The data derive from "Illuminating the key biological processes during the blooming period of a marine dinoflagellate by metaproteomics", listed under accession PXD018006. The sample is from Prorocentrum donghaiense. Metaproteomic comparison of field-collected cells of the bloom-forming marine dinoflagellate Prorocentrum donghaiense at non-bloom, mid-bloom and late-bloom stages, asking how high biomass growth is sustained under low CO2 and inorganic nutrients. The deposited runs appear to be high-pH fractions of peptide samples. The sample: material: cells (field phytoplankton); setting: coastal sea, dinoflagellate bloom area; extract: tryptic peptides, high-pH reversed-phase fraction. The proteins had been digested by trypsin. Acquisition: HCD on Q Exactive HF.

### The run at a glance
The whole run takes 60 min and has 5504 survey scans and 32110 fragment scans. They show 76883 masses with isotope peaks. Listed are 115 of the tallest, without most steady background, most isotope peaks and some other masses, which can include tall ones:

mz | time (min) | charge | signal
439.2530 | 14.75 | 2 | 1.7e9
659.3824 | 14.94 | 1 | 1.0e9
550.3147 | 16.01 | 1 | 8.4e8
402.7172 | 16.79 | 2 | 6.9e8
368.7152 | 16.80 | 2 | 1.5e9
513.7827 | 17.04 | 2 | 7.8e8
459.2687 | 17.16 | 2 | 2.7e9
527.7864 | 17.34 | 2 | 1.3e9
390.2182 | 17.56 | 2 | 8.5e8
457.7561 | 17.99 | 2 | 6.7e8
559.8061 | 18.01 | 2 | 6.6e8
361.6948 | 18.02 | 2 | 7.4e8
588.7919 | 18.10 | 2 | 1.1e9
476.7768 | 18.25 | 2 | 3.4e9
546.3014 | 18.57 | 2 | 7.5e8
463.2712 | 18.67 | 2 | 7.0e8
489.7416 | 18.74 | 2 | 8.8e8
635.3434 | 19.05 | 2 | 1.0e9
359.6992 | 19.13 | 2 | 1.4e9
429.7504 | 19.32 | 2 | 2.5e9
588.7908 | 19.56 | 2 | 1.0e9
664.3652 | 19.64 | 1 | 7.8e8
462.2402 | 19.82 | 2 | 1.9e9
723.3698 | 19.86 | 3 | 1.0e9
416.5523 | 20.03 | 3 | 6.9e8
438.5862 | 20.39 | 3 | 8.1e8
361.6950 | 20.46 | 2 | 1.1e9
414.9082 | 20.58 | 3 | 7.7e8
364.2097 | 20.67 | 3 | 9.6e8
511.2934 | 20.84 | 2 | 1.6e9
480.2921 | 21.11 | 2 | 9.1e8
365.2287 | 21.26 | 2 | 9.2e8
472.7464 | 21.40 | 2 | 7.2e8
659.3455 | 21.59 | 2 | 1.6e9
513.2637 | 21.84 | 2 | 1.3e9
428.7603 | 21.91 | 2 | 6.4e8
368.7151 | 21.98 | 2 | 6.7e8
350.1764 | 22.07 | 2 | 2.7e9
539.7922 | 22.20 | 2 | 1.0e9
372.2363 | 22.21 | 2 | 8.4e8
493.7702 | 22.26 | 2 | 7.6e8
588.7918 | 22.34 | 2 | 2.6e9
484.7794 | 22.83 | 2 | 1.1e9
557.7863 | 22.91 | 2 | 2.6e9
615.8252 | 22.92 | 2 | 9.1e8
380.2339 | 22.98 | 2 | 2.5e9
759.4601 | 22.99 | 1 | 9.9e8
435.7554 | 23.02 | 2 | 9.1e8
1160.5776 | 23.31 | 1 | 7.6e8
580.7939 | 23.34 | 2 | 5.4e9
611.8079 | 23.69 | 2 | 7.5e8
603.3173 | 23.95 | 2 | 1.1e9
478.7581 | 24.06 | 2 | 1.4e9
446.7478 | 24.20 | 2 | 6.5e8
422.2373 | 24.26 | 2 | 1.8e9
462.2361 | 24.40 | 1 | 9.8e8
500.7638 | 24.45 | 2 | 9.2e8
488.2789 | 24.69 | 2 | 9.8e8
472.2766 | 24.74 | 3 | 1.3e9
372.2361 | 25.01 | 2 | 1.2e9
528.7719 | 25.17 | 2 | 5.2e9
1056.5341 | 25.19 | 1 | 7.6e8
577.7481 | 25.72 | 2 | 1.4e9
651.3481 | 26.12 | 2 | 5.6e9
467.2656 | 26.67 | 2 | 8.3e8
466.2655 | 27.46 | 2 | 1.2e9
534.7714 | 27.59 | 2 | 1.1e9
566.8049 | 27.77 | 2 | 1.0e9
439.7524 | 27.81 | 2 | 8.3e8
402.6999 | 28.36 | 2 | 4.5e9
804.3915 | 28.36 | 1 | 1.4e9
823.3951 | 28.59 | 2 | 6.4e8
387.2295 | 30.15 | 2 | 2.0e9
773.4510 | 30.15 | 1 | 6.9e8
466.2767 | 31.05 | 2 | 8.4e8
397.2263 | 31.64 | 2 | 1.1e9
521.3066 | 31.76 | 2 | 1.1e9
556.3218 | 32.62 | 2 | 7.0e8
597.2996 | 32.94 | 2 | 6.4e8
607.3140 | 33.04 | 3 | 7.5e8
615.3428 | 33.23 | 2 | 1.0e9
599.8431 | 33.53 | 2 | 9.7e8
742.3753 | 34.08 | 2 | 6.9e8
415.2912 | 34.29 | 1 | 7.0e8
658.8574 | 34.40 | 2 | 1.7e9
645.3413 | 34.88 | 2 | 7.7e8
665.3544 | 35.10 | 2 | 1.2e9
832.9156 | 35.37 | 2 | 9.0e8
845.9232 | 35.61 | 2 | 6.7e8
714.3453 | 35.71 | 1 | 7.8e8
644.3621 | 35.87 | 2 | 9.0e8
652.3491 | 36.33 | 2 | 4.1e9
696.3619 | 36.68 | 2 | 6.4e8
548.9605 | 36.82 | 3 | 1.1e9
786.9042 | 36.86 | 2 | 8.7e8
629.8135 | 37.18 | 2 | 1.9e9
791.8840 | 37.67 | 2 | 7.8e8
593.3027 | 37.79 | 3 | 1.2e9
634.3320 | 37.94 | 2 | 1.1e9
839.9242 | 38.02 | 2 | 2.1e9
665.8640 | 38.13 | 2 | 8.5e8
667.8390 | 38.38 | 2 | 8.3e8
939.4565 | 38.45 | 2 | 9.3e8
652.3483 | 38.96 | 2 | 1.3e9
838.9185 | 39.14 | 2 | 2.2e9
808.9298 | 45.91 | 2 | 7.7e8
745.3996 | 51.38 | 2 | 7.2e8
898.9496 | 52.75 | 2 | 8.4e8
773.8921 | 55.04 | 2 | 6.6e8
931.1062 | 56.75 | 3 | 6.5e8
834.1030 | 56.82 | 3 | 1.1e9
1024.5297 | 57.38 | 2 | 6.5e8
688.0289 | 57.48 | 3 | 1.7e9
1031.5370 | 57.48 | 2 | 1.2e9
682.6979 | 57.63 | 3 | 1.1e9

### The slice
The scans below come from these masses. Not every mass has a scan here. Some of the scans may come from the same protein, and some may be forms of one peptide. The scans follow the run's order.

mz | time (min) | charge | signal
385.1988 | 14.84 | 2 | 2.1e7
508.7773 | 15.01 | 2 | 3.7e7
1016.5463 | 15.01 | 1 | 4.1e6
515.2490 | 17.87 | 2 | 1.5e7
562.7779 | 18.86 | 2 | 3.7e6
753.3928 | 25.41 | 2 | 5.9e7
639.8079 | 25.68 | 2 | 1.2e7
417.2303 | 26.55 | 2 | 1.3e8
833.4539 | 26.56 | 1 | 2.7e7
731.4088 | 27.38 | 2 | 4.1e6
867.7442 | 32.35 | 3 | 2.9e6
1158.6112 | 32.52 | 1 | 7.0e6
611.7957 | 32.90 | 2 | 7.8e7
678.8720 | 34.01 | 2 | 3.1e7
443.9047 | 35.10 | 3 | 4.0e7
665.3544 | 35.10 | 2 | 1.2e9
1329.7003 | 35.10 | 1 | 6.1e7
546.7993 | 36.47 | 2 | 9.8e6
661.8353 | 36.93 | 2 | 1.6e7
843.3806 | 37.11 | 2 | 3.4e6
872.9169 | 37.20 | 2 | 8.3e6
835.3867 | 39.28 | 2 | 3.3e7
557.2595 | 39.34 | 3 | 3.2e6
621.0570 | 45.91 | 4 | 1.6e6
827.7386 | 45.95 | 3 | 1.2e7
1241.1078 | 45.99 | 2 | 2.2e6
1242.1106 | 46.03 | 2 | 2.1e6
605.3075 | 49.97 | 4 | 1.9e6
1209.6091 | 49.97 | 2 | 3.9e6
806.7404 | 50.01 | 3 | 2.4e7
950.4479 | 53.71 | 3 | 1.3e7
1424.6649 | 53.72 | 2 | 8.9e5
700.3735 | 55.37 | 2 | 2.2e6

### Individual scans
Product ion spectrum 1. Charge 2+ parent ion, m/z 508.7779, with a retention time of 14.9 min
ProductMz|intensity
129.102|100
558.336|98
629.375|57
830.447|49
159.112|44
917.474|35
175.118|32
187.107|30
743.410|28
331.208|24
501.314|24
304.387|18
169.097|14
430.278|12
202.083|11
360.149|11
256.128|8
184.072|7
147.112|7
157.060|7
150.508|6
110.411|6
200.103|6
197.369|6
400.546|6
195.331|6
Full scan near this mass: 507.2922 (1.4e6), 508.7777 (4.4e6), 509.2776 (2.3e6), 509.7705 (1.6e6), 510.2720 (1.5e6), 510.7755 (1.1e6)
Interpreted peaks: 175.118: y1 +R | 331.208: y3 +GV | 430.278: y4 +V | 501.314: y5 +A | 558.336: y6 +G | 629.375: y7 +A | 743.410: y8 +N | 830.447: y9 +S | 917.474: y10 +S | 187.107: b2 +VS | 169.097: b2-H2O | 256.128: b3-H2O | 159.112: a2 | 184.072: internal SN-H2O | 200.103: internal AGA | 202.083: internal SN | 360.149: internal SSNA
First choice: VSSNAGAVGVR
Conf.: confident

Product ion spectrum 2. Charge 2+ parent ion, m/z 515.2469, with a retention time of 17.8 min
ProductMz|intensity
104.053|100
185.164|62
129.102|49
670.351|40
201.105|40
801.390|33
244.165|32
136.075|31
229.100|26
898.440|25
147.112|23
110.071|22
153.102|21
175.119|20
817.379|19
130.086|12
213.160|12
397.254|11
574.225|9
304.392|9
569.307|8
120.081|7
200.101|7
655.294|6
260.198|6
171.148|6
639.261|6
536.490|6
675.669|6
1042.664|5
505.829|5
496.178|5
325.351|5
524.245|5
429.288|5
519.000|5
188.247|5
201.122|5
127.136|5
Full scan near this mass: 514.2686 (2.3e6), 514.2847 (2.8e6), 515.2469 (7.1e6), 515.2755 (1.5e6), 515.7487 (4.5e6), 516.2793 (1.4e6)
Interpreted peaks: 147.112: y1 +K | 260.198: y2 +L | 397.254: y3 +H | 569.307: y5 +GD | 670.351: y6 +T | 801.390: y7 +M | 898.440: y8 +P | 229.100: b2 +MP | 129.102: y1-H2O | 130.086: y1-NH3 | 201.105: a2 | 104.053: immonium M | 110.071: immonium H
First choice: MPMTGDHLK
Conf.: confident

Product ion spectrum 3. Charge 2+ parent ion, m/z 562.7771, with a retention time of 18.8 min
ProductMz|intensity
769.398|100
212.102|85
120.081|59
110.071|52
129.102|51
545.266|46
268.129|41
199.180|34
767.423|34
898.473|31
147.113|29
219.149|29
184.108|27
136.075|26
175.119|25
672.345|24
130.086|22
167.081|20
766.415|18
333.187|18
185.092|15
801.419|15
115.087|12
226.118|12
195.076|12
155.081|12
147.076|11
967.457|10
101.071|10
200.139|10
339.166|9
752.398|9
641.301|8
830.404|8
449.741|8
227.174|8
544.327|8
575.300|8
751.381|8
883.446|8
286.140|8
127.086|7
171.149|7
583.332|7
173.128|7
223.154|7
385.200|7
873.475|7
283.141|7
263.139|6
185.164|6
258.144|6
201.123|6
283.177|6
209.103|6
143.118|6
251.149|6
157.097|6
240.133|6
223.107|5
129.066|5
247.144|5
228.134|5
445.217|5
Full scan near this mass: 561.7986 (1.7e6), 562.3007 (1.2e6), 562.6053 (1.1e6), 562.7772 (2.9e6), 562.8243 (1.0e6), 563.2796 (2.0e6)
Interpreted peaks: 147.113: y1 +K | 333.187: y2 +W | 575.300: y5 +GQG | 672.345: y6 +P | 769.398: y7 +P | 385.200: y7^2 | 883.446: y8 +N | 129.102: y1-H2O | 130.086: y1-NH3 | 101.071: immonium Q
First choice: GSPNPPGQGWK
Conf.: confident

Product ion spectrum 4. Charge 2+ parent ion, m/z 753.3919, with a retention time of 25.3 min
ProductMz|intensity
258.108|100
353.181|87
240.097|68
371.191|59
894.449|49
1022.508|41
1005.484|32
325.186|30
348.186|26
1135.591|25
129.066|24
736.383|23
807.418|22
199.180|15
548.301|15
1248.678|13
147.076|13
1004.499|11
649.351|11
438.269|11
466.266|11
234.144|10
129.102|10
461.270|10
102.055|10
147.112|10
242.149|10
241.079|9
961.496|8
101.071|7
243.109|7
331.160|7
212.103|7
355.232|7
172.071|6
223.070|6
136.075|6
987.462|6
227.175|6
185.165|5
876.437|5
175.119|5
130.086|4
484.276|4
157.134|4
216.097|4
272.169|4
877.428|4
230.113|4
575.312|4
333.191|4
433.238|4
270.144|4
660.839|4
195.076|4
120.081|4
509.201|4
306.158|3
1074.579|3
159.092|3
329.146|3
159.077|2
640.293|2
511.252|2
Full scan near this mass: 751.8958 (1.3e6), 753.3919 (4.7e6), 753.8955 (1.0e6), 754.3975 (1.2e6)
Interpreted peaks: 147.112: y1 +K | 234.144: y2 +S | 348.186: y3 +N | 461.270: y4 +L | 548.301: y5 +S | 649.351: y6 +T | 736.383: y7 +S | 807.418: y8 +A | 894.449: y9 +S | 1022.508: y10 +Q | 1135.591: y11 +I | 1248.678: y12 +L | 258.108: b2 +EQ | 371.191: b3 +L | 484.276: b4 +I | 129.102: y1-H2O | 130.086: y1-NH3 | 331.160: y3-NH3 | 876.437: y9-H2O | 877.428: y9-NH3 | 1004.499: y10-H2O | 1005.484: y10-NH3 | 240.097: b2-H2O | 241.079: b2-NH3 | 353.181: b3-H2O | 466.266: b4-H2O | 102.055: a1 | 230.113: a2 | 159.077: internal SA | 199.180: internal LI-CO | 216.097: internal QS | 227.175: internal LI | 242.149: internal QL | 355.232: internal QLI | 101.071: immonium Q
First choice: EQLIQSASTSLNSK
Conf.: confident

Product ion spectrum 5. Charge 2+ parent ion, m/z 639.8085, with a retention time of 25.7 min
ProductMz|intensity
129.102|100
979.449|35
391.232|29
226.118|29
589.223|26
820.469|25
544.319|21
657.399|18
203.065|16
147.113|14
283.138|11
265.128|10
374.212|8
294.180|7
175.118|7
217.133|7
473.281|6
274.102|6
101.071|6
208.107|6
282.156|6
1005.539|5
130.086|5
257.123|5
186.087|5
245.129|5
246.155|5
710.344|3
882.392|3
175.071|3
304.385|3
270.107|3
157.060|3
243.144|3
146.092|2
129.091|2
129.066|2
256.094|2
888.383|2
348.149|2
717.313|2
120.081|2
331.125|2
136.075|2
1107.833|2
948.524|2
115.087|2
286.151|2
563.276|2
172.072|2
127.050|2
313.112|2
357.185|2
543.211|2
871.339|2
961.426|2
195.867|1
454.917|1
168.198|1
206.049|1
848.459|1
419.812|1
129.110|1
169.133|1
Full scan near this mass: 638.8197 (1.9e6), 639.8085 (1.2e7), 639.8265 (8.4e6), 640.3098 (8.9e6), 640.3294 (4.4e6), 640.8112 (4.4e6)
Interpreted peaks: 147.113: y1 +K | 294.180: y2 +F | 391.232: y3 +P | 563.276: y5 +GD | 710.344: y6 +F | 882.392: y8 +GN(deam) | 979.449: y9 +P | 172.072: b2 +GN | 888.383: b9 | 129.102: y1-H2O | 130.086: y1-NH3 | 374.212: y3-NH3 | 961.426: y9-H2O | 282.156: b3-H2O | 283.138: b3-NH3 | 270.107: internal PGN(deam) | 589.223: internal PGN(deam)FGD | 120.081: immonium F
First choice: GNKPGN(deam)FGDPFK
Conf.: fairly confident

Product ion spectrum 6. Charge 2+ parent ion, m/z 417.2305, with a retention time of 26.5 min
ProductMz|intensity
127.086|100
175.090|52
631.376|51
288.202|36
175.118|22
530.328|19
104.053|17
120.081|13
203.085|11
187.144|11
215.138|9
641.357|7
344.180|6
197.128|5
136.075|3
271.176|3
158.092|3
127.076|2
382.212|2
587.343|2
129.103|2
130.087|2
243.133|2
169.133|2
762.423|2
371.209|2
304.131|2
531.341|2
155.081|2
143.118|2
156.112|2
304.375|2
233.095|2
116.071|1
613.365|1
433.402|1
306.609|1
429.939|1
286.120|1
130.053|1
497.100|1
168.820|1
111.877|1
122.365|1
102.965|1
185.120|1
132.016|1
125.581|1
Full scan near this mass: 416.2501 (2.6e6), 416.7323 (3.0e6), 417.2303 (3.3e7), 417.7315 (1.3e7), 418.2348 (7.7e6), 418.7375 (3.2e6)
Interpreted peaks: 175.118: y1 +R | 288.202: y2 +I | 530.328: y4 +LE | 631.376: y5 +T | 762.423: y6 +M | 203.085: b2 +AM | 304.131: b3 +T | 158.092: y1-NH3 | 271.176: y2-NH3 | 613.365: y5-H2O | 286.120: b3-H2O | 175.090: a2 | 187.144: internal TL-CO | 197.128: internal TL-H2O | 215.138: internal TL | 233.095: internal MT | 243.133: internal LE | 344.180: internal TLE | 104.053: immonium M
First choice: AMTLEIR
Conf.: fairly confident

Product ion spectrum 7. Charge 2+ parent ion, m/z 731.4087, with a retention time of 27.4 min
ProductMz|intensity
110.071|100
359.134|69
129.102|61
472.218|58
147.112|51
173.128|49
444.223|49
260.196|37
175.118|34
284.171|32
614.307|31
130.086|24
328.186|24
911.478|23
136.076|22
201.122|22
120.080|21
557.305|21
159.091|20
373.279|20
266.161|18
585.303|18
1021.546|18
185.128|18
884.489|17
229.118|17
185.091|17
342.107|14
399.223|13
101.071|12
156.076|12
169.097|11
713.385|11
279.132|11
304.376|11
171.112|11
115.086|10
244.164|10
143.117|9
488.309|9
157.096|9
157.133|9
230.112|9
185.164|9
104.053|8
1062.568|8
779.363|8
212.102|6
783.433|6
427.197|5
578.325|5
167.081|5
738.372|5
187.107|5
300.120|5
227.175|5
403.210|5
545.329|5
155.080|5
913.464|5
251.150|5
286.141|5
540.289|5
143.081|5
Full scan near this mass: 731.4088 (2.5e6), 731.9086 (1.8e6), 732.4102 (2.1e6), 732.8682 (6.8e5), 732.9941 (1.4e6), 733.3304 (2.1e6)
Interpreted peaks: 147.112: y1 +K | 284.171: y2 +H | 783.433: y7 | 884.489: y8 +T | 1021.546: y9 +H | 229.118: b2 +LD | 328.186: b3 +V | 578.325: b5 +LH | 540.289: b10^2 | 129.102: y1-H2O | 130.086: y1-NH3 | 266.161: y2-H2O | 201.122: a2 | 110.071: immonium H
First choice: LDVLHTDIATVHK
Conf.: fairly confident

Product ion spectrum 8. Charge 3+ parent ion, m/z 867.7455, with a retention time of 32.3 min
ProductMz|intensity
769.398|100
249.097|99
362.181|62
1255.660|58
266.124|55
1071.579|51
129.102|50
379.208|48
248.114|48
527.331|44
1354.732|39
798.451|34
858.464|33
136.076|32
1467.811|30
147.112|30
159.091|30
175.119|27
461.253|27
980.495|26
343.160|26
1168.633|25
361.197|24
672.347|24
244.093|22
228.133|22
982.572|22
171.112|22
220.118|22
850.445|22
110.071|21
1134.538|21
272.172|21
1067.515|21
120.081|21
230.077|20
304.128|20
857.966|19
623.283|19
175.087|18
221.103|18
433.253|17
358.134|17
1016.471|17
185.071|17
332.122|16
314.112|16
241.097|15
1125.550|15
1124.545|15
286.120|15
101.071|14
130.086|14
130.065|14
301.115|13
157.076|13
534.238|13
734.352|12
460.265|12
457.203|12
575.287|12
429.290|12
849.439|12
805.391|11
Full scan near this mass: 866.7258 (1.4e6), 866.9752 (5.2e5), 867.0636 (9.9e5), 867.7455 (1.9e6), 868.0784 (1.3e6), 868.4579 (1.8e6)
Interpreted peaks: 147.112: y1 +K | 575.287: y5 | 672.347: y6 +P | 769.398: y7 +P | 980.495: y9 +PN | 1067.515: y10 +S | 1124.545: y11 +G | 171.112: b2 +IG | 228.133: b3 +G | 343.160: b4 +D | 129.102: y1-H2O | 130.086: y1-NH3 | 230.077: internal GGD | 301.115: internal GDQ | 358.134: internal GGDQ | 101.071: immonium Q | 136.076: immonium Y | 159.091: immonium W | 1125.550: y11+i
First choice: IGGDQVWAYNEDKGSPNPPGQGWK with an M+1 precursor
Conf.: leaning
Next best: IGGDQVWAYN(deam)EDKGSPNPPGQGWK (doubtful)
The 1 Da shift has two readings: isotope or deamidation.

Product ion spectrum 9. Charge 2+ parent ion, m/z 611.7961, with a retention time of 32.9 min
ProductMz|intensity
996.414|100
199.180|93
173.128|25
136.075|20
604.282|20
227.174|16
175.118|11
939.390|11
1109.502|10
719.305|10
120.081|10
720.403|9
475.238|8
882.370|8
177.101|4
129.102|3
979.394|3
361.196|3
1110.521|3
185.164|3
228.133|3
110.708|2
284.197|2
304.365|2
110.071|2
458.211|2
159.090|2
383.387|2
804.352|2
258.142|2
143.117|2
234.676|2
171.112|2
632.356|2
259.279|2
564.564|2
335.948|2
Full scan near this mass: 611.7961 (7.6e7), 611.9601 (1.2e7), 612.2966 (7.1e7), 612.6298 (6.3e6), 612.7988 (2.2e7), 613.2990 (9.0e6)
Interpreted peaks: 175.118: y1 +R | 361.196: y2 +W | 475.238: y3 +N | 604.282: y4 +E | 719.305: y5 +D | 882.370: y6 +Y | 939.390: y7 +G | 996.414: y8 +G | 1109.502: y9 +L | 227.174: b2 +LL | 284.197: b3 +G | 458.211: y3-NH3 | 979.394: y8-NH3 | 199.180: a2 | 143.117: internal LG-CO | 171.112: internal LG | 228.133: internal LGG | 136.075: immonium Y | 159.090: immonium W
First choice: LLGGYDENWR
Conf.: confident

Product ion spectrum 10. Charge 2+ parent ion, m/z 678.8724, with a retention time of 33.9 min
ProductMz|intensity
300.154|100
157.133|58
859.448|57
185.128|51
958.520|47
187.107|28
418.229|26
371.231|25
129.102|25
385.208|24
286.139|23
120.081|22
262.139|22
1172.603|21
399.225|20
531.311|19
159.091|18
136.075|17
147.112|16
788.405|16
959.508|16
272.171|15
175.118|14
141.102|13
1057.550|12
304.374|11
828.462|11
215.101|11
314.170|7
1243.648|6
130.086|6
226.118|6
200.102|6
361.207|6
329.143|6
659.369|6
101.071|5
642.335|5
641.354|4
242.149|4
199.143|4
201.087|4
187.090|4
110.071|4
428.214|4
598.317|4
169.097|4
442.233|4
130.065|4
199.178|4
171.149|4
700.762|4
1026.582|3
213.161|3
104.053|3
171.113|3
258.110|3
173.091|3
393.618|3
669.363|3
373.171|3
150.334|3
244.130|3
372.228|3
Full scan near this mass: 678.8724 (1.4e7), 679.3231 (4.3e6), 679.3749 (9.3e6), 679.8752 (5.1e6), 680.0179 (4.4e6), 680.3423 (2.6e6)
Interpreted peaks: 147.112: y1 +K | 262.139: y2 +D | 361.207: y3 +V | 418.229: y4 +G | 531.311: y5 +L | 659.369: y6 +Q | 788.405: y7 +E | 859.448: y8 +A | 958.520: y9 +V | 1172.603: y11 +DV | 1243.648: y12 +A | 185.128: b2 +IA | 300.154: b3 +D | 399.225: b4 +V | 129.102: y1-H2O | 130.086: y1-NH3 | 244.130: y2-H2O | 641.354: y6-H2O | 157.133: a2 | 171.113: internal VA | 171.149: internal VV-CO | 173.091: internal AE-CO | 187.107: internal DV-CO | 199.143: internal VV | 201.087: internal AE | 215.101: internal DV | 242.149: internal QL | 258.110: internal EQ | 286.139: internal ADV | 314.170: internal DVV | 329.143: internal AEQ | 385.208: internal ADVV | 428.214: internal VAEQ | 101.071: immonium Q
First choice: IADVVAEQLGVDK
Conf.: confident

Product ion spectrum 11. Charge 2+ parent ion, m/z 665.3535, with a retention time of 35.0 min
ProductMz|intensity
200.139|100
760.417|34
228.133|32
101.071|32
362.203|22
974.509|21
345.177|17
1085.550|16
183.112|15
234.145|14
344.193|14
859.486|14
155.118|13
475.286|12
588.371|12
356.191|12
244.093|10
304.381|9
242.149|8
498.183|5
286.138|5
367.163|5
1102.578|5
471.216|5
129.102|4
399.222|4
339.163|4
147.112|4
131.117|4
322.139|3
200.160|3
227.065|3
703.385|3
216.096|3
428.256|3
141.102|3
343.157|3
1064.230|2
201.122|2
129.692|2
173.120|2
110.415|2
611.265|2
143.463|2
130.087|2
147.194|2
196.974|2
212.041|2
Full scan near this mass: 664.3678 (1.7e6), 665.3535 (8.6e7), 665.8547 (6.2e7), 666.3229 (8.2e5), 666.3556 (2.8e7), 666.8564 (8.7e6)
Interpreted peaks: 147.112: y1 +K | 234.145: y2 +S | 362.203: y3 +Q | 475.286: y4 +I | 588.371: y5 +L | 760.417: y7 +GD | 859.486: y8 +V | 974.509: y9 +D | 1102.578: y10 +Q | 228.133: b2 +NL | 356.191: b3 +Q | 471.216: b4 +D | 129.102: y1-H2O | 130.087: y1-NH3 | 344.193: y3-H2O | 345.177: y3-NH3 | 1085.550: y10-NH3 | 339.163: b3-NH3 | 200.139: a2 | 216.096: internal QS | 242.149: internal LQ | 244.093: internal QD | 286.138: internal GDL | 343.157: internal QDV | 399.222: internal GDLI | 101.071: immonium Q
First choice: NLQDVGDLIQSK
Conf.: confident

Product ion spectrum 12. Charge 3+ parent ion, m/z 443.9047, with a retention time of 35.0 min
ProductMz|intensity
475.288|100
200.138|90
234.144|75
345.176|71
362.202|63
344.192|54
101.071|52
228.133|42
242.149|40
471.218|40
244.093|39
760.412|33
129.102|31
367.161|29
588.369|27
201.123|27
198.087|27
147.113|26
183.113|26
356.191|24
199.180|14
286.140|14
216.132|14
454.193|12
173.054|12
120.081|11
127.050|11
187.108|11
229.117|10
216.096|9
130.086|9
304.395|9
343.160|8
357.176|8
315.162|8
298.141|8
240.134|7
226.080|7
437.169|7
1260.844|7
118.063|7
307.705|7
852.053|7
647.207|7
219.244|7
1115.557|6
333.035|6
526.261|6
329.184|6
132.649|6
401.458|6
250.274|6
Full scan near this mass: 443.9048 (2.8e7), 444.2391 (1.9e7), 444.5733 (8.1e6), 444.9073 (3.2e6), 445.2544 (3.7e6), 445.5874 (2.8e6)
The same neutral mass as scan 11, at another charge and at about the same time. Recurring here: that scan's b3, b4, y1, y2, y3, y4, y5 and y7.
Interpreted peaks: 147.113: y1 +K | 234.144: y2 +S | 362.202: y3 +Q | 475.288: y4 +I | 588.369: y5 +L | 760.412: y7 +GD | 228.133: b2 +NL | 356.191: b3 +Q | 471.218: b4 +D | 129.102: y1-H2O | 130.086: y1-NH3 | 216.132: y2-H2O | 344.192: y3-H2O | 345.176: y3-NH3 | 454.193: b4-NH3 | 200.138: a2 | 173.054: internal GD | 198.087: internal QS-H2O | 201.123: internal DL-CO | 216.096: internal QS | 229.117: internal DL | 242.149: internal LQ | 244.093: internal QD | 286.140: internal GDL | 343.160: internal QDV | 357.176: internal LQD | 101.071: immonium Q
First choice: NLQDVGDLIQSK
Conf.: confident

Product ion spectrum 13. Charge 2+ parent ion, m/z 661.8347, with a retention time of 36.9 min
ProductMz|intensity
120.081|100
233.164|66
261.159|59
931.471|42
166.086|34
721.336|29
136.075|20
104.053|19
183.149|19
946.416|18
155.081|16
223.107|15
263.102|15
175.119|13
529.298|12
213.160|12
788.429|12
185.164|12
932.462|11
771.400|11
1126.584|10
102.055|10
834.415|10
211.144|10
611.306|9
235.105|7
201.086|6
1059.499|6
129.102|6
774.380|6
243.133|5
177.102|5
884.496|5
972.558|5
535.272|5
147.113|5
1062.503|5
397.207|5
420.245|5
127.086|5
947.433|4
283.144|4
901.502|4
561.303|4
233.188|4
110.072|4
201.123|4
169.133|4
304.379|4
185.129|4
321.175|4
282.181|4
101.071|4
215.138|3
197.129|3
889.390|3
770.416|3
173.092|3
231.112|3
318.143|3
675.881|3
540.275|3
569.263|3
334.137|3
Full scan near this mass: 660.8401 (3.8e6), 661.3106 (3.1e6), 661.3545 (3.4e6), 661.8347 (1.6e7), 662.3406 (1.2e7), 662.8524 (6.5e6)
Interpreted peaks: 147.113: y1 +K | 321.175: y3 +SS | 420.245: y4 +V | 535.272: y5 +D | 721.336: y7 +AD | 834.415: y8 +I | 931.471: y9 +P | 1062.503: y10 +M | 261.159: b2 +IF | 129.102: y1-H2O | 233.164: a2 | 183.149: internal PI-CO | 185.129: internal IA | 211.144: internal PI | 282.181: internal PIA | 397.207: internal PIAD | 611.306: internal PIADDV | 104.053: immonium M | 120.081: immonium F
First choice: IFMPIADDVSSK
Conf.: confident

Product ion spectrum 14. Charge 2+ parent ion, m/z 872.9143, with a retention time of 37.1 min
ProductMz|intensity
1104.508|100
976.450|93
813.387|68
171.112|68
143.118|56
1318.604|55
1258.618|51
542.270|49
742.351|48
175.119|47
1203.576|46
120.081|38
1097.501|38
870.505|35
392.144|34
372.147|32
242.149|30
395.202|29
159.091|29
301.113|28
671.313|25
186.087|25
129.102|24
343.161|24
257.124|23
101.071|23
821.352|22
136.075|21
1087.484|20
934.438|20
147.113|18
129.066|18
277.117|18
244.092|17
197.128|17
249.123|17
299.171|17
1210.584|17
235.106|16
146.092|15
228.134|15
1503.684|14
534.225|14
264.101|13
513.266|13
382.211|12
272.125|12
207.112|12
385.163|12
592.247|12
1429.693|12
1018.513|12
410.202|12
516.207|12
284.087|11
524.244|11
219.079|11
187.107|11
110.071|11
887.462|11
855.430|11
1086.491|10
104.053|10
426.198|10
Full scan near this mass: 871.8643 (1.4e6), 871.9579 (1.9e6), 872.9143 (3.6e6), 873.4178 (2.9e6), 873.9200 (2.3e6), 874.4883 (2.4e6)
Interpreted peaks: 175.119: y1 +R | 395.202: y3 +GY | 542.270: y4 +F | 671.313: y5 +E | 742.351: y6 +A | 813.387: y7 +A | 976.450: y8 +Y | 1104.508: y9 +Q | 1318.604: y11 +DV | 1503.684: y13 +GQ | 171.112: b2 +GL | 242.149: b3 +A | 299.171: b4 +G | 1086.491: y9-H2O | 1087.484: y9-NH3 | 410.202: b5-NH3 | 524.244: b6-H2O | 143.118: a2 | 129.066: internal AG | 186.087: internal GQ | 207.112: internal YA-CO | 228.134: internal VQ | 235.106: internal YA | 244.092: internal QD | 249.123: internal EF-CO | 257.124: internal AGQ | 272.125: internal AAE | 277.117: internal EF | 301.113: internal GQD | 343.161: internal QDV | 372.147: internal AGQD | 101.071: immonium Q | 120.081: immonium F | 136.075: immonium Y
First choice: GLAGQDVQYAAEFGYR
Conf.: confident

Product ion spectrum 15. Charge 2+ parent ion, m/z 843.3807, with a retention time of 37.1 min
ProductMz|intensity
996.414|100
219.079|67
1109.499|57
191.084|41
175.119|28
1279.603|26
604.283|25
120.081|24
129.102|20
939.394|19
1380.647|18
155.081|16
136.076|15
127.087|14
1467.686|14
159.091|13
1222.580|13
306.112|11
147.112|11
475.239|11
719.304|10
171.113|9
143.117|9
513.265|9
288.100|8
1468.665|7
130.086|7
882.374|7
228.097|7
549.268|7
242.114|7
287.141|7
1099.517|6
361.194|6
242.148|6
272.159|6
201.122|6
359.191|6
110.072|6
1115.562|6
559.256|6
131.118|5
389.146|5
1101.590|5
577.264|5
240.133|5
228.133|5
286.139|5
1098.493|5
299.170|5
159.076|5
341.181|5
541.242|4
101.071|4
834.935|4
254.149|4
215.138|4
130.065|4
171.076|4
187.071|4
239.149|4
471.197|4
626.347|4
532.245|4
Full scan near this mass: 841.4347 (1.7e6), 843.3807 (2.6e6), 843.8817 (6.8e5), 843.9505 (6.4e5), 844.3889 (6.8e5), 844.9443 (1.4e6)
Against scan 9, this peptide measures about 463.17 Da heavier. Recurring here: that scan's y2, y3, y4, y5, y6, y7, y8 and y9.
Interpreted peaks: 175.119: y1 +R | 361.194: y2 +W | 475.239: y3 +N | 604.283: y4 +E | 719.304: y5 +D | 882.374: y6 +Y | 939.394: y7 +G | 996.414: y8 +G | 1109.499: y9 +L | 1222.580: y10 +L | 1279.603: y11 +G | 1380.647: y12 +T | 1467.686: y13 +S | 219.079: b2 +M(ox)A | 306.112: b3 +S | 577.264: b6 +TGL | 155.081: b2-CH4SO | 242.114: b3-CH4SO | 288.100: b3-H2O | 389.146: b4-H2O | 513.265: b6-CH4SO | 559.256: b6-H2O | 626.347: b7-CH4SO | 191.084: a2 | 549.268: a6 | 143.117: internal GL-CO | 159.076: internal AS | 171.113: internal GL | 228.133: internal LGG | 254.149: internal TGL-H2O | 272.159: internal TGL | 359.191: internal STGL | 136.076: immonium Y | 159.091: immonium W
First choice: M(ox)ASTGLLGGYDENWR
Conf.: confident

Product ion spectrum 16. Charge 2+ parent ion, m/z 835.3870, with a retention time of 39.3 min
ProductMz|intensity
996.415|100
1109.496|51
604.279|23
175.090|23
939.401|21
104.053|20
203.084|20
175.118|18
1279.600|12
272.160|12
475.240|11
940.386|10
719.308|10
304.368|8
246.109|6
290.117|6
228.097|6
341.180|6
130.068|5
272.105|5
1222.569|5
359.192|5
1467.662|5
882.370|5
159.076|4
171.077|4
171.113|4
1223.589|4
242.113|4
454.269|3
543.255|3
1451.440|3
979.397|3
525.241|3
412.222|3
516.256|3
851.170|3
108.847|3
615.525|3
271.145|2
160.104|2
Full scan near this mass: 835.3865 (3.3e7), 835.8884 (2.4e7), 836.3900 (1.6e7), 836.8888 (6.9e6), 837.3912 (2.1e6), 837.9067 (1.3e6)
Compared with scan 15, the neutral mass is about 15.99 Da lighter. Recurring here: scan 15's y1, y3, y4, y5, y6, y8, y9 and y11. Shifted by that mass: scan 15's b3 to 290.117.
Interpreted peaks: 175.118: y1 +R | 475.240: y3 +NW | 604.279: y4 +E | 719.308: y5 +D | 882.370: y6 +Y | 996.415: y8 +GG | 1109.496: y9 +L | 1279.600: y11 +GL | 203.084: b2 +MA | 290.117: b3 +S | 272.105: b3-H2O | 543.255: b6-H2O | 175.090: a2 | 159.076: internal AS | 171.113: internal GL | 228.097: internal STG-H2O | 246.109: internal STG | 272.160: internal TGL | 359.192: internal STGL | 104.053: immonium M
First choice: MASTGLLGGYDENWR
Conf.: confident

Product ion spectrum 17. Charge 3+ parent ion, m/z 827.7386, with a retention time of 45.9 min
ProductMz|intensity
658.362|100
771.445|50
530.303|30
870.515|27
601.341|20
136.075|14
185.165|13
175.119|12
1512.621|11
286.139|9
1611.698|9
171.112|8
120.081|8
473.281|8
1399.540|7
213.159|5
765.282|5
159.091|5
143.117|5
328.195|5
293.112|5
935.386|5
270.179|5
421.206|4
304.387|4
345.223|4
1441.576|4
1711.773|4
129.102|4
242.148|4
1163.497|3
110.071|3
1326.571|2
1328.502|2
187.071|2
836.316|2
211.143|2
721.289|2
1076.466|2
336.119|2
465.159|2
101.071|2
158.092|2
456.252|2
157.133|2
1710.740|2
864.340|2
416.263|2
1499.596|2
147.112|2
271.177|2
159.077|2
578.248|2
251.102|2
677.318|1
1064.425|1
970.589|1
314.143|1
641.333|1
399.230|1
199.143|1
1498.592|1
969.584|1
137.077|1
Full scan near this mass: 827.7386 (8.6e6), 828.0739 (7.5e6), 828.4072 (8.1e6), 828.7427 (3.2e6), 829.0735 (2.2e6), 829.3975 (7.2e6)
Interpreted peaks: 175.119: y1 +R | 345.223: y3 +GL | 416.263: y4 +A | 473.281: y5 +G | 530.303: y6 +G | 601.341: y7 +A | 658.362: y8 +G | 771.445: y9 +I | 870.515: y10 +V | 969.584: y11 +V | 171.112: b2 +IG | 286.139: b3 +D | 578.248: b5 +YE | 677.318: b6 +V | 1076.466: b9 +FDH | 1163.497: b10 +S | 1326.571: b11 +Y | 1441.576: b12 +D | 721.289: b12^2 | 1512.621: b13 +A | 1611.698: b14 +V | 1710.740: b15 +V | 158.092: y1-NH3 | 271.177: y2-NH3 | 328.195: y3-NH3 | 399.230: y4-NH3 | 456.252: y5-NH3 | 641.333: y8-NH3 | 143.117: a2 | 159.077: internal DA-CO | 185.165: internal VI-CO | 187.071: internal DA | 199.143: internal VV | 213.159: internal VI | 242.148: internal IGA | 251.102: internal SY | 270.179: internal AVV | 293.112: internal YE | 336.119: internal GDY | 465.159: internal GDYE | 110.071: immonium H | 120.081: immonium F | 136.075: immonium Y | 137.077: immonium Y+i | 970.589: y11+i
First choice: IGDYEVFDHSYDAVVIGAGGAGLR
Conf.: confident

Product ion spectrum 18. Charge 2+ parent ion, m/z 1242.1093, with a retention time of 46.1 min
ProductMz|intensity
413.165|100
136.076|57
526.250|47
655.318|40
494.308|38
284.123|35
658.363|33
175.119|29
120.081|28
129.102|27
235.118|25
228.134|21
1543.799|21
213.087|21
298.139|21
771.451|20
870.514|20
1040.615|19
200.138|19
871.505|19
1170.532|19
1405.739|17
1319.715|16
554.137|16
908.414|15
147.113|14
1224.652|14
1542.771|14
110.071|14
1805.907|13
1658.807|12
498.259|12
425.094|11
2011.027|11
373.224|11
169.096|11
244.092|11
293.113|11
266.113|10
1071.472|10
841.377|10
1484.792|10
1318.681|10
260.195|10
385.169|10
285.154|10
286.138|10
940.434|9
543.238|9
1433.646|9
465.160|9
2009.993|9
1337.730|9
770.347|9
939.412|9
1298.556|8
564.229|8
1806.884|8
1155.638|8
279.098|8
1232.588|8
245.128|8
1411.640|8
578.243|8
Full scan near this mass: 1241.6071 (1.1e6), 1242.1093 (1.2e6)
Interpreted peaks: 175.119: y1 +R | 658.363: y8 | 771.451: y9 +I | 870.514: y10 +V | 1040.615: y12 +AV | 1155.638: y13 +D | 1405.739: y15 +SY | 286.138: b3 +IGD | 578.243: b5 +YE | 939.412: b8 +VFD | 1232.588: precursor-NH3^2 | 465.160: internal GDYE | 110.071: immonium H | 120.081: immonium F | 136.076: immonium Y
First choice: IGDYEVFDHSYDAVVIGAGGAGLR with an M+2 precursor
Conf.: fairly confident

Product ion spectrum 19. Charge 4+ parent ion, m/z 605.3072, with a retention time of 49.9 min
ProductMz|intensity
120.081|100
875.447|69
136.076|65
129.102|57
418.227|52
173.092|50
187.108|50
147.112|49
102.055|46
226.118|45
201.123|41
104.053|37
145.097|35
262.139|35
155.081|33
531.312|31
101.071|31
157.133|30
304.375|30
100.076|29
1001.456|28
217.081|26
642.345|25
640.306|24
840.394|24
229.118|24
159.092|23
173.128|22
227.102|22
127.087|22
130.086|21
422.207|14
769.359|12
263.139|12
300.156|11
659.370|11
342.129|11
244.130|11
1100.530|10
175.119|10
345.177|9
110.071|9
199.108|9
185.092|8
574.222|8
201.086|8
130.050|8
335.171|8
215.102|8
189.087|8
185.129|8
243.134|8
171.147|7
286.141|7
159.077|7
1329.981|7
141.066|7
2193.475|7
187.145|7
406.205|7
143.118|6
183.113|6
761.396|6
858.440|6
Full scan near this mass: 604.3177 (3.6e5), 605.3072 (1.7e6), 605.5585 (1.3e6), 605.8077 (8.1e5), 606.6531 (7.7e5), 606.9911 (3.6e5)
Interpreted peaks: 147.112: y1 +K | 262.139: y2 +D | 418.227: y4 +GV | 531.312: y5 +L | 659.370: y6 +Q | 173.092: b2 +AT | 244.130: b3 +A | 345.177: b4 +T | 129.102: y1-H2O | 130.086: y1-NH3 | 642.345: y6-NH3 | 155.081: b2-H2O | 226.118: b3-H2O | 145.097: a2 | 286.141: internal ADV | 300.156: internal IAD | 101.071: immonium Q | 102.055: immonium E | 104.053: immonium M
First choice: ATATPETMEKIADVVAEQLGVDK with an M+2 precursor
Conf.: leaning
Next best: ATATPETMEKIADVVAEQ(deam)LGVDK with an M+1 precursor (doubtful)
The 1 Da shift has two readings: isotope or deamidation.

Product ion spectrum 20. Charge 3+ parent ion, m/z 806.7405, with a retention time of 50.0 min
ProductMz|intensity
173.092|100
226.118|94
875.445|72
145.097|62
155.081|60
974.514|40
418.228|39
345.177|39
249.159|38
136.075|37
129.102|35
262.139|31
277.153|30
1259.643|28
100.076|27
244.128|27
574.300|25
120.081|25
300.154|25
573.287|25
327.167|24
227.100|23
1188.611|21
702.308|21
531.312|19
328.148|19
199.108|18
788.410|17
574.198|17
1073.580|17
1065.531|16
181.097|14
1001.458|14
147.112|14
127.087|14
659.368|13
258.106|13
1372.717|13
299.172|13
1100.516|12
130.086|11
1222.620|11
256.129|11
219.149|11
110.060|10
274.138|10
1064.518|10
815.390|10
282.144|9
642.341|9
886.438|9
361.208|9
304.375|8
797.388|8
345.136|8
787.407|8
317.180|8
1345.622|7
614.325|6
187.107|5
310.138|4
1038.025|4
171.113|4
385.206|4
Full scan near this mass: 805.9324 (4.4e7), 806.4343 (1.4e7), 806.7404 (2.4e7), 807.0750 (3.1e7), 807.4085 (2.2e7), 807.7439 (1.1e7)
Interpreted peaks: 147.112: y1 +K | 262.139: y2 +D | 361.208: y3 +V | 418.228: y4 +G | 531.312: y5 +L | 659.368: y6 +Q | 788.410: y7 +E | 173.092: b2 +AT | 244.128: b3 +A | 345.177: b4 +T | 129.102: y1-H2O | 130.086: y1-NH3 | 642.341: y6-NH3 | 155.081: b2-H2O | 226.118: b3-H2O | 327.167: b4-H2O | 145.097: a2 | 317.180: a4 | 171.113: internal VA | 181.097: internal TP-H2O | 199.108: internal TP | 227.100: internal PE | 256.129: internal TAT-H2O | 258.106: internal EQ | 274.138: internal TAT | 299.172: internal QLG | 300.154: internal IAD | 310.138: internal TPE-H2O | 328.148: internal TPE | 385.206: internal ADVV
First choice: ATATPETMEKIADVVAEQLGVDK with an M+2 precursor
Conf.: fairly confident

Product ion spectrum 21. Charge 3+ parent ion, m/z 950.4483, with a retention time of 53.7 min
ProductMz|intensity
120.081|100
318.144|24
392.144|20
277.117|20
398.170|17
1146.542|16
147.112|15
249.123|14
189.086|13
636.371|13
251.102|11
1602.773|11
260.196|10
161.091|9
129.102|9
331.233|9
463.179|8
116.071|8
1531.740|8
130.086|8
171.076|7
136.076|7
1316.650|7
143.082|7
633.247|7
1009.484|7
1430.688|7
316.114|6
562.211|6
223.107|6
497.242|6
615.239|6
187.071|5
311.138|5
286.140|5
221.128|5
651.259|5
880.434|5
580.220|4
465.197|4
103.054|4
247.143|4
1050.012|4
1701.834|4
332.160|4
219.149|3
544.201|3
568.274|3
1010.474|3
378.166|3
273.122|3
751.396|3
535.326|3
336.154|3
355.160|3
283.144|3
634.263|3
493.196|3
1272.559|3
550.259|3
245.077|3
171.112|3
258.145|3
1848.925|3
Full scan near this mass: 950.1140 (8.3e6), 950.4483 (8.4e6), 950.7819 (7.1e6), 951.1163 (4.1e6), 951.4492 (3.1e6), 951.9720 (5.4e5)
Interpreted peaks: 147.112: y1 +K | 260.196: y2 +I | 331.233: y3 +A | 535.326: y5 +GF | 636.371: y6 +T | 751.396: y7 +D | 880.434: y8 +E | 1009.484: y9 +E | 1146.542: y10 +H | 1316.650: y12 +GL | 1430.688: y13 +N | 1531.740: y14 +T | 1602.773: y15 +A | 1701.834: y16 +V | 1848.925: y17 +F | 1050.012: y19^2 +SY | 189.086: b2 +ST | 336.154: b3 +F | 465.197: b4 +E | 580.220: b5 +D | 651.259: b6 +A | 129.102: y1-H2O | 130.086: y1-NH3 | 171.076: b2-H2O | 318.144: b3-H2O | 562.211: b5-H2O | 633.247: b6-H2O | 161.091: a2 | 171.112: internal AV | 187.071: internal DA | 219.149: internal FV-CO | 221.128: internal TF-CO | 223.107: internal SY-CO | 245.077: internal ED | 247.143: internal FV | 249.123: internal TF | 251.102: internal SY | 258.145: internal AVS | 277.117: internal FE | 283.144: internal YF-CO | 286.140: internal DAV | 311.138: internal YF | 316.114: internal EDA | 378.166: internal TFE | 392.144: internal FED | 398.170: internal SYF | 463.179: internal FEDA | 497.242: internal VSYF | 120.081: immonium F | 136.076: immonium Y
First choice: STFEDAVSYFVATNGLHEEDTGFAIK with an M+1 precursor
Conf.: confident

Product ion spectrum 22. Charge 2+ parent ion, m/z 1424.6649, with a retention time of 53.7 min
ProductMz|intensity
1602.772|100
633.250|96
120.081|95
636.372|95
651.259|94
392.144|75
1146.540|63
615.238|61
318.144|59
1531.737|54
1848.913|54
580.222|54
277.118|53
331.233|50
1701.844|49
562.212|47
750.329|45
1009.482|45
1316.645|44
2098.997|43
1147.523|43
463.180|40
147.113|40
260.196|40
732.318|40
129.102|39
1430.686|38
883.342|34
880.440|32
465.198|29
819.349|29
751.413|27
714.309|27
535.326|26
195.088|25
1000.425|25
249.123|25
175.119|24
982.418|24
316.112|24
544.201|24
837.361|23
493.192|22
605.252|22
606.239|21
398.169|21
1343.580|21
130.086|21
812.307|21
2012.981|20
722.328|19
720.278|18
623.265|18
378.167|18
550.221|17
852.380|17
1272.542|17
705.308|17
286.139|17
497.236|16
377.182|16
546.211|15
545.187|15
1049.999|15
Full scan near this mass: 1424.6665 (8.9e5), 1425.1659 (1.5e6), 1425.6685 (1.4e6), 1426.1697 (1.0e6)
Interpreted peaks: 147.113: y1 +K | 260.196: y2 +I | 331.233: y3 +A | 535.326: y5 +GF | 636.372: y6 +T | 880.440: y8 +ED | 1009.482: y9 +E | 1146.540: y10 +H | 1316.645: y12 +GL | 1430.686: y13 +N | 1531.737: y14 +T | 1602.772: y15 +A | 1701.844: y16 +V | 1848.913: y17 +F | 2098.997: y19 +SY | 1049.999: y19^2 | 465.198: b4 | 580.222: b5 +D | 651.259: b6 +A | 750.329: b7 +V | 837.361: b8 +S | 1000.425: b9 +Y | 129.102: y1-H2O | 130.086: y1-NH3 | 318.144: b3-H2O | 562.212: b5-H2O | 633.250: b6-H2O | 732.318: b7-H2O | 819.349: b8-H2O | 982.418: b9-H2O | 623.265: a6 | 249.123: internal TF | 277.118: internal FE | 286.139: internal DAV | 316.112: internal EDA | 377.182: internal TGFA | 378.167: internal TFE | 392.144: internal FED | 398.169: internal SYF | 463.180: internal FEDA | 493.192: internal TFED | 497.236: internal VSYF | 120.081: immonium F
First choice: STFEDAVSYFVATNGLHEEDTGFAIK
Conf.: confident

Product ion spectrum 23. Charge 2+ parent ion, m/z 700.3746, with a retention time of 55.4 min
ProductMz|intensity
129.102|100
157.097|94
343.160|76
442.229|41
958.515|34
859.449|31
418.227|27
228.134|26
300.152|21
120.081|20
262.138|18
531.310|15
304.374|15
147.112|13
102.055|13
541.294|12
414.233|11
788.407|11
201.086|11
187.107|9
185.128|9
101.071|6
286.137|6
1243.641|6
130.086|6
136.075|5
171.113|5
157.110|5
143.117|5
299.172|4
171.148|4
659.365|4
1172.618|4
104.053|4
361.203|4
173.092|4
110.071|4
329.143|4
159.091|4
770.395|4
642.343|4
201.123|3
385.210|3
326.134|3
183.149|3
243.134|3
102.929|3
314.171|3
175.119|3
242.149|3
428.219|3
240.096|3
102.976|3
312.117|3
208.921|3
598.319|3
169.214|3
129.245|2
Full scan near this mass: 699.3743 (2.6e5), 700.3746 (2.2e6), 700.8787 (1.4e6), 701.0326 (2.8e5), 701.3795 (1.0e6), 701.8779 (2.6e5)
Compared with scan 10, this peptide measures about 43.00 Da heavier. Shared peaks include scan 10's y4, y5, y6, y7, y8, y9, y11 and y12. Moved by the same mass: scan 10's b2 to 228.134, b3 to 343.160, b4 to 442.229.
Interpreted peaks: 147.112: y1 +K | 262.138: y2 +D | 361.203: y3 +V | 418.227: y4 +G | 531.310: y5 +L | 659.365: y6 +Q | 788.407: y7 +E | 859.449: y8 +A | 958.515: y9 +V | 1172.618: y11 +DV | 1243.641: y12 +A | 157.097: b1 +(carb)-I | 228.134: b2 +A | 343.160: b3 +D | 442.229: b4 +V | 541.294: b5 +V | 130.086: y1-NH3 | 642.343: y6-NH3 | 770.395: y7-H2O | 129.102: a1 | 414.233: a4 | 143.117: internal VA-CO | 171.113: internal VA | 173.092: internal AE-CO | 201.086: internal AE | 242.149: internal QL | 286.137: internal ADV | 299.172: internal QLG | 300.152: internal VAE | 314.171: internal DVV | 329.143: internal AEQ | 101.071: immonium Q | 102.055: immonium E
First choice: (carb)-IADVVAEQLGVDK
Conf.: fairly confident

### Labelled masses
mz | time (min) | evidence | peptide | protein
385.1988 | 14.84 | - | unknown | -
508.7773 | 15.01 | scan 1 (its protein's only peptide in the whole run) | VSSNAGAVGVR | 25S rRNA (uridine-N(3))-methyltransferase BMT5-like domain-containing protein (A0ABN9U0Y0) (rests on one peptide)
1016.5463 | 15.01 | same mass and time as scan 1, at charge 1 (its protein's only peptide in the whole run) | VSSNAGAVGVR | 25S rRNA (uridine-N(3))-methyltransferase BMT5-like domain-containing protein (A0ABN9U0Y0) (rests on one peptide)
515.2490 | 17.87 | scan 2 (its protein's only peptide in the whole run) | MPMTGDHLK | GH15-like domain-containing protein (A0ABN9WHY2) (rests on one peptide)
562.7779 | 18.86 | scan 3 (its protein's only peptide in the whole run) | GSPNPPGQGWK | Uncharacterized protein (A0ABN9PP19) (rests on one peptide)
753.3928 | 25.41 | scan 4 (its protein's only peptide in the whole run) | EQLIQSASTSLNSK | Uncharacterized protein (A0ABN9S3Q2) (rests on one peptide)
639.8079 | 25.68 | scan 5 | GNKPGN(deam)FGDPFK | Chlorophyll a-b binding protein, chloroplastic (A0ABN9VLE0)
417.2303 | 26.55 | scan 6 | AMTLEIR | FAD-dependent oxidoreductase 2 FAD-binding domain-containing protein (A0ABN9XPX0)
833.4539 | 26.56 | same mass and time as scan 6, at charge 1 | AMTLEIR | FAD-dependent oxidoreductase 2 FAD-binding domain-containing protein (A0ABN9XPX0)
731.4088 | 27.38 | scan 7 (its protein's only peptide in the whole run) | LDVLHTDIATVHK | Uncharacterized protein (A0ABN9QFL9) (rests on one peptide)
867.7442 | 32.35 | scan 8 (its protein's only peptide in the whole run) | IGGDQVWAYNEDKGSPNPPGQGWK with an M+1 precursor (uncertain) | Uncharacterized protein (A0ABN9PP19) (rests on one peptide)
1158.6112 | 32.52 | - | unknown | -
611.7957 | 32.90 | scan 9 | LLGGYDENWR | Chlorophyll a-b binding protein, chloroplastic (A0ABN9VLE0)
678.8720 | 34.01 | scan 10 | IADVVAEQLGVDK | Acyl carrier protein (A0ABN9X897)
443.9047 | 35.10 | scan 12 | NLQDVGDLIQSK | Acyl carrier protein (A0ABN9X897)
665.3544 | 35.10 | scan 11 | NLQDVGDLIQSK | Acyl carrier protein (A0ABN9X897)
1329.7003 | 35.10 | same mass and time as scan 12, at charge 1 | NLQDVGDLIQSK | Acyl carrier protein (A0ABN9X897)
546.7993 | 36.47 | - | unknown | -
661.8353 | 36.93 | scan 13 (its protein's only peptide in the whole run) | IFMPIADDVSSK | Peptidylprolyl isomerase (A0ABN9W7Q8) (rests on one peptide)
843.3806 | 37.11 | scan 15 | M(ox)ASTGLLGGYDENWR | Chlorophyll a-b binding protein, chloroplastic (A0ABN9VLE0)
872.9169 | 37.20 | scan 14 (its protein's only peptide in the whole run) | GLAGQDVQYAAEFGYR | Homoserine dehydrogenase (A0ABN9VC85) (rests on one peptide)
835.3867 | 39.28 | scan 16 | MASTGLLGGYDENWR | Chlorophyll a-b binding protein, chloroplastic (A0ABN9VLE0)
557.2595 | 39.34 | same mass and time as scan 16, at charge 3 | MASTGLLGGYDENWR | Chlorophyll a-b binding protein, chloroplastic (A0ABN9VLE0)
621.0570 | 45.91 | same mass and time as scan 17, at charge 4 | IGDYEVFDHSYDAVVIGAGGAGLR | a variant or close relative of FAD-dependent oxidoreductase 2 FAD-binding domain-containing protein (A0ABN9XPX0)
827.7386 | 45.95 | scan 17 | IGDYEVFDHSYDAVVIGAGGAGLR | a variant or close relative of FAD-dependent oxidoreductase 2 FAD-binding domain-containing protein (A0ABN9XPX0)
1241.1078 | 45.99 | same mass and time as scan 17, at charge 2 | IGDYEVFDHSYDAVVIGAGGAGLR | a variant or close relative of FAD-dependent oxidoreductase 2 FAD-binding domain-containing protein (A0ABN9XPX0)
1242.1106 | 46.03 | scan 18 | IGDYEVFDHSYDAVVIGAGGAGLR with an M+2 precursor | a variant or close relative of FAD-dependent oxidoreductase 2 FAD-binding domain-containing protein (A0ABN9XPX0)
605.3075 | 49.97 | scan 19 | ATATPETMEKIADVVAEQLGVDK with an M+2 precursor (uncertain) | Acyl carrier protein (A0ABN9X897)
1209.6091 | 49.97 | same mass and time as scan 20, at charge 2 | ATATPETMEKIADVVAEQLGVDK with an M+2 precursor | Acyl carrier protein (A0ABN9X897)
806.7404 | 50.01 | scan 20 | ATATPETMEKIADVVAEQLGVDK with an M+2 precursor | Acyl carrier protein (A0ABN9X897)
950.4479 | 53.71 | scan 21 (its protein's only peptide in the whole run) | STFEDAVSYFVATNGLHEEDTGFAIK with an M+1 precursor | Phosphoribosyl-AMP cyclohydrolase (A0ABN9UTQ5) (rests on one peptide)
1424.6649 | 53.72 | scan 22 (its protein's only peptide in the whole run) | STFEDAVSYFVATNGLHEEDTGFAIK | Phosphoribosyl-AMP cyclohydrolase (A0ABN9UTQ5) (rests on one peptide)
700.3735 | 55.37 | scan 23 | (carb)-IADVVAEQLGVDK | Acyl carrier protein (A0ABN9X897)

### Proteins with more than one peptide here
- Scans 3 and 8: 2 peptides of Uncharacterized protein (PCOR1329_LOCUS3816, A0ABN9PP19, Prorocentrum cordatum). These scans cover residues 43-66 of its 150 residues.
- Scans 5, 9, 15 and 16: 3 peptides of Chlorophyll a-b binding protein, chloroplastic (PCOR1329_LOCUS59133, A0ABN9VLE0, Prorocentrum cordatum). These scans cover residues 184-210 of its 486 residues.
- Scans 6, 17 and 18: 2 peptides of FAD-dependent oxidoreductase 2 FAD-binding domain-containing protein (PCOR1329_LOCUS77574, A0ABN9XPX0, Prorocentrum cordatum) or of its close relatives.
- Scans 10, 11, 12, 19, 20 and 23: 3 peptides of Acyl carrier protein (PCOR1329_LOCUS74367, A0ABN9X897, Prorocentrum cordatum). These scans cover residues 97-119 and 163-174 of its 175 residues.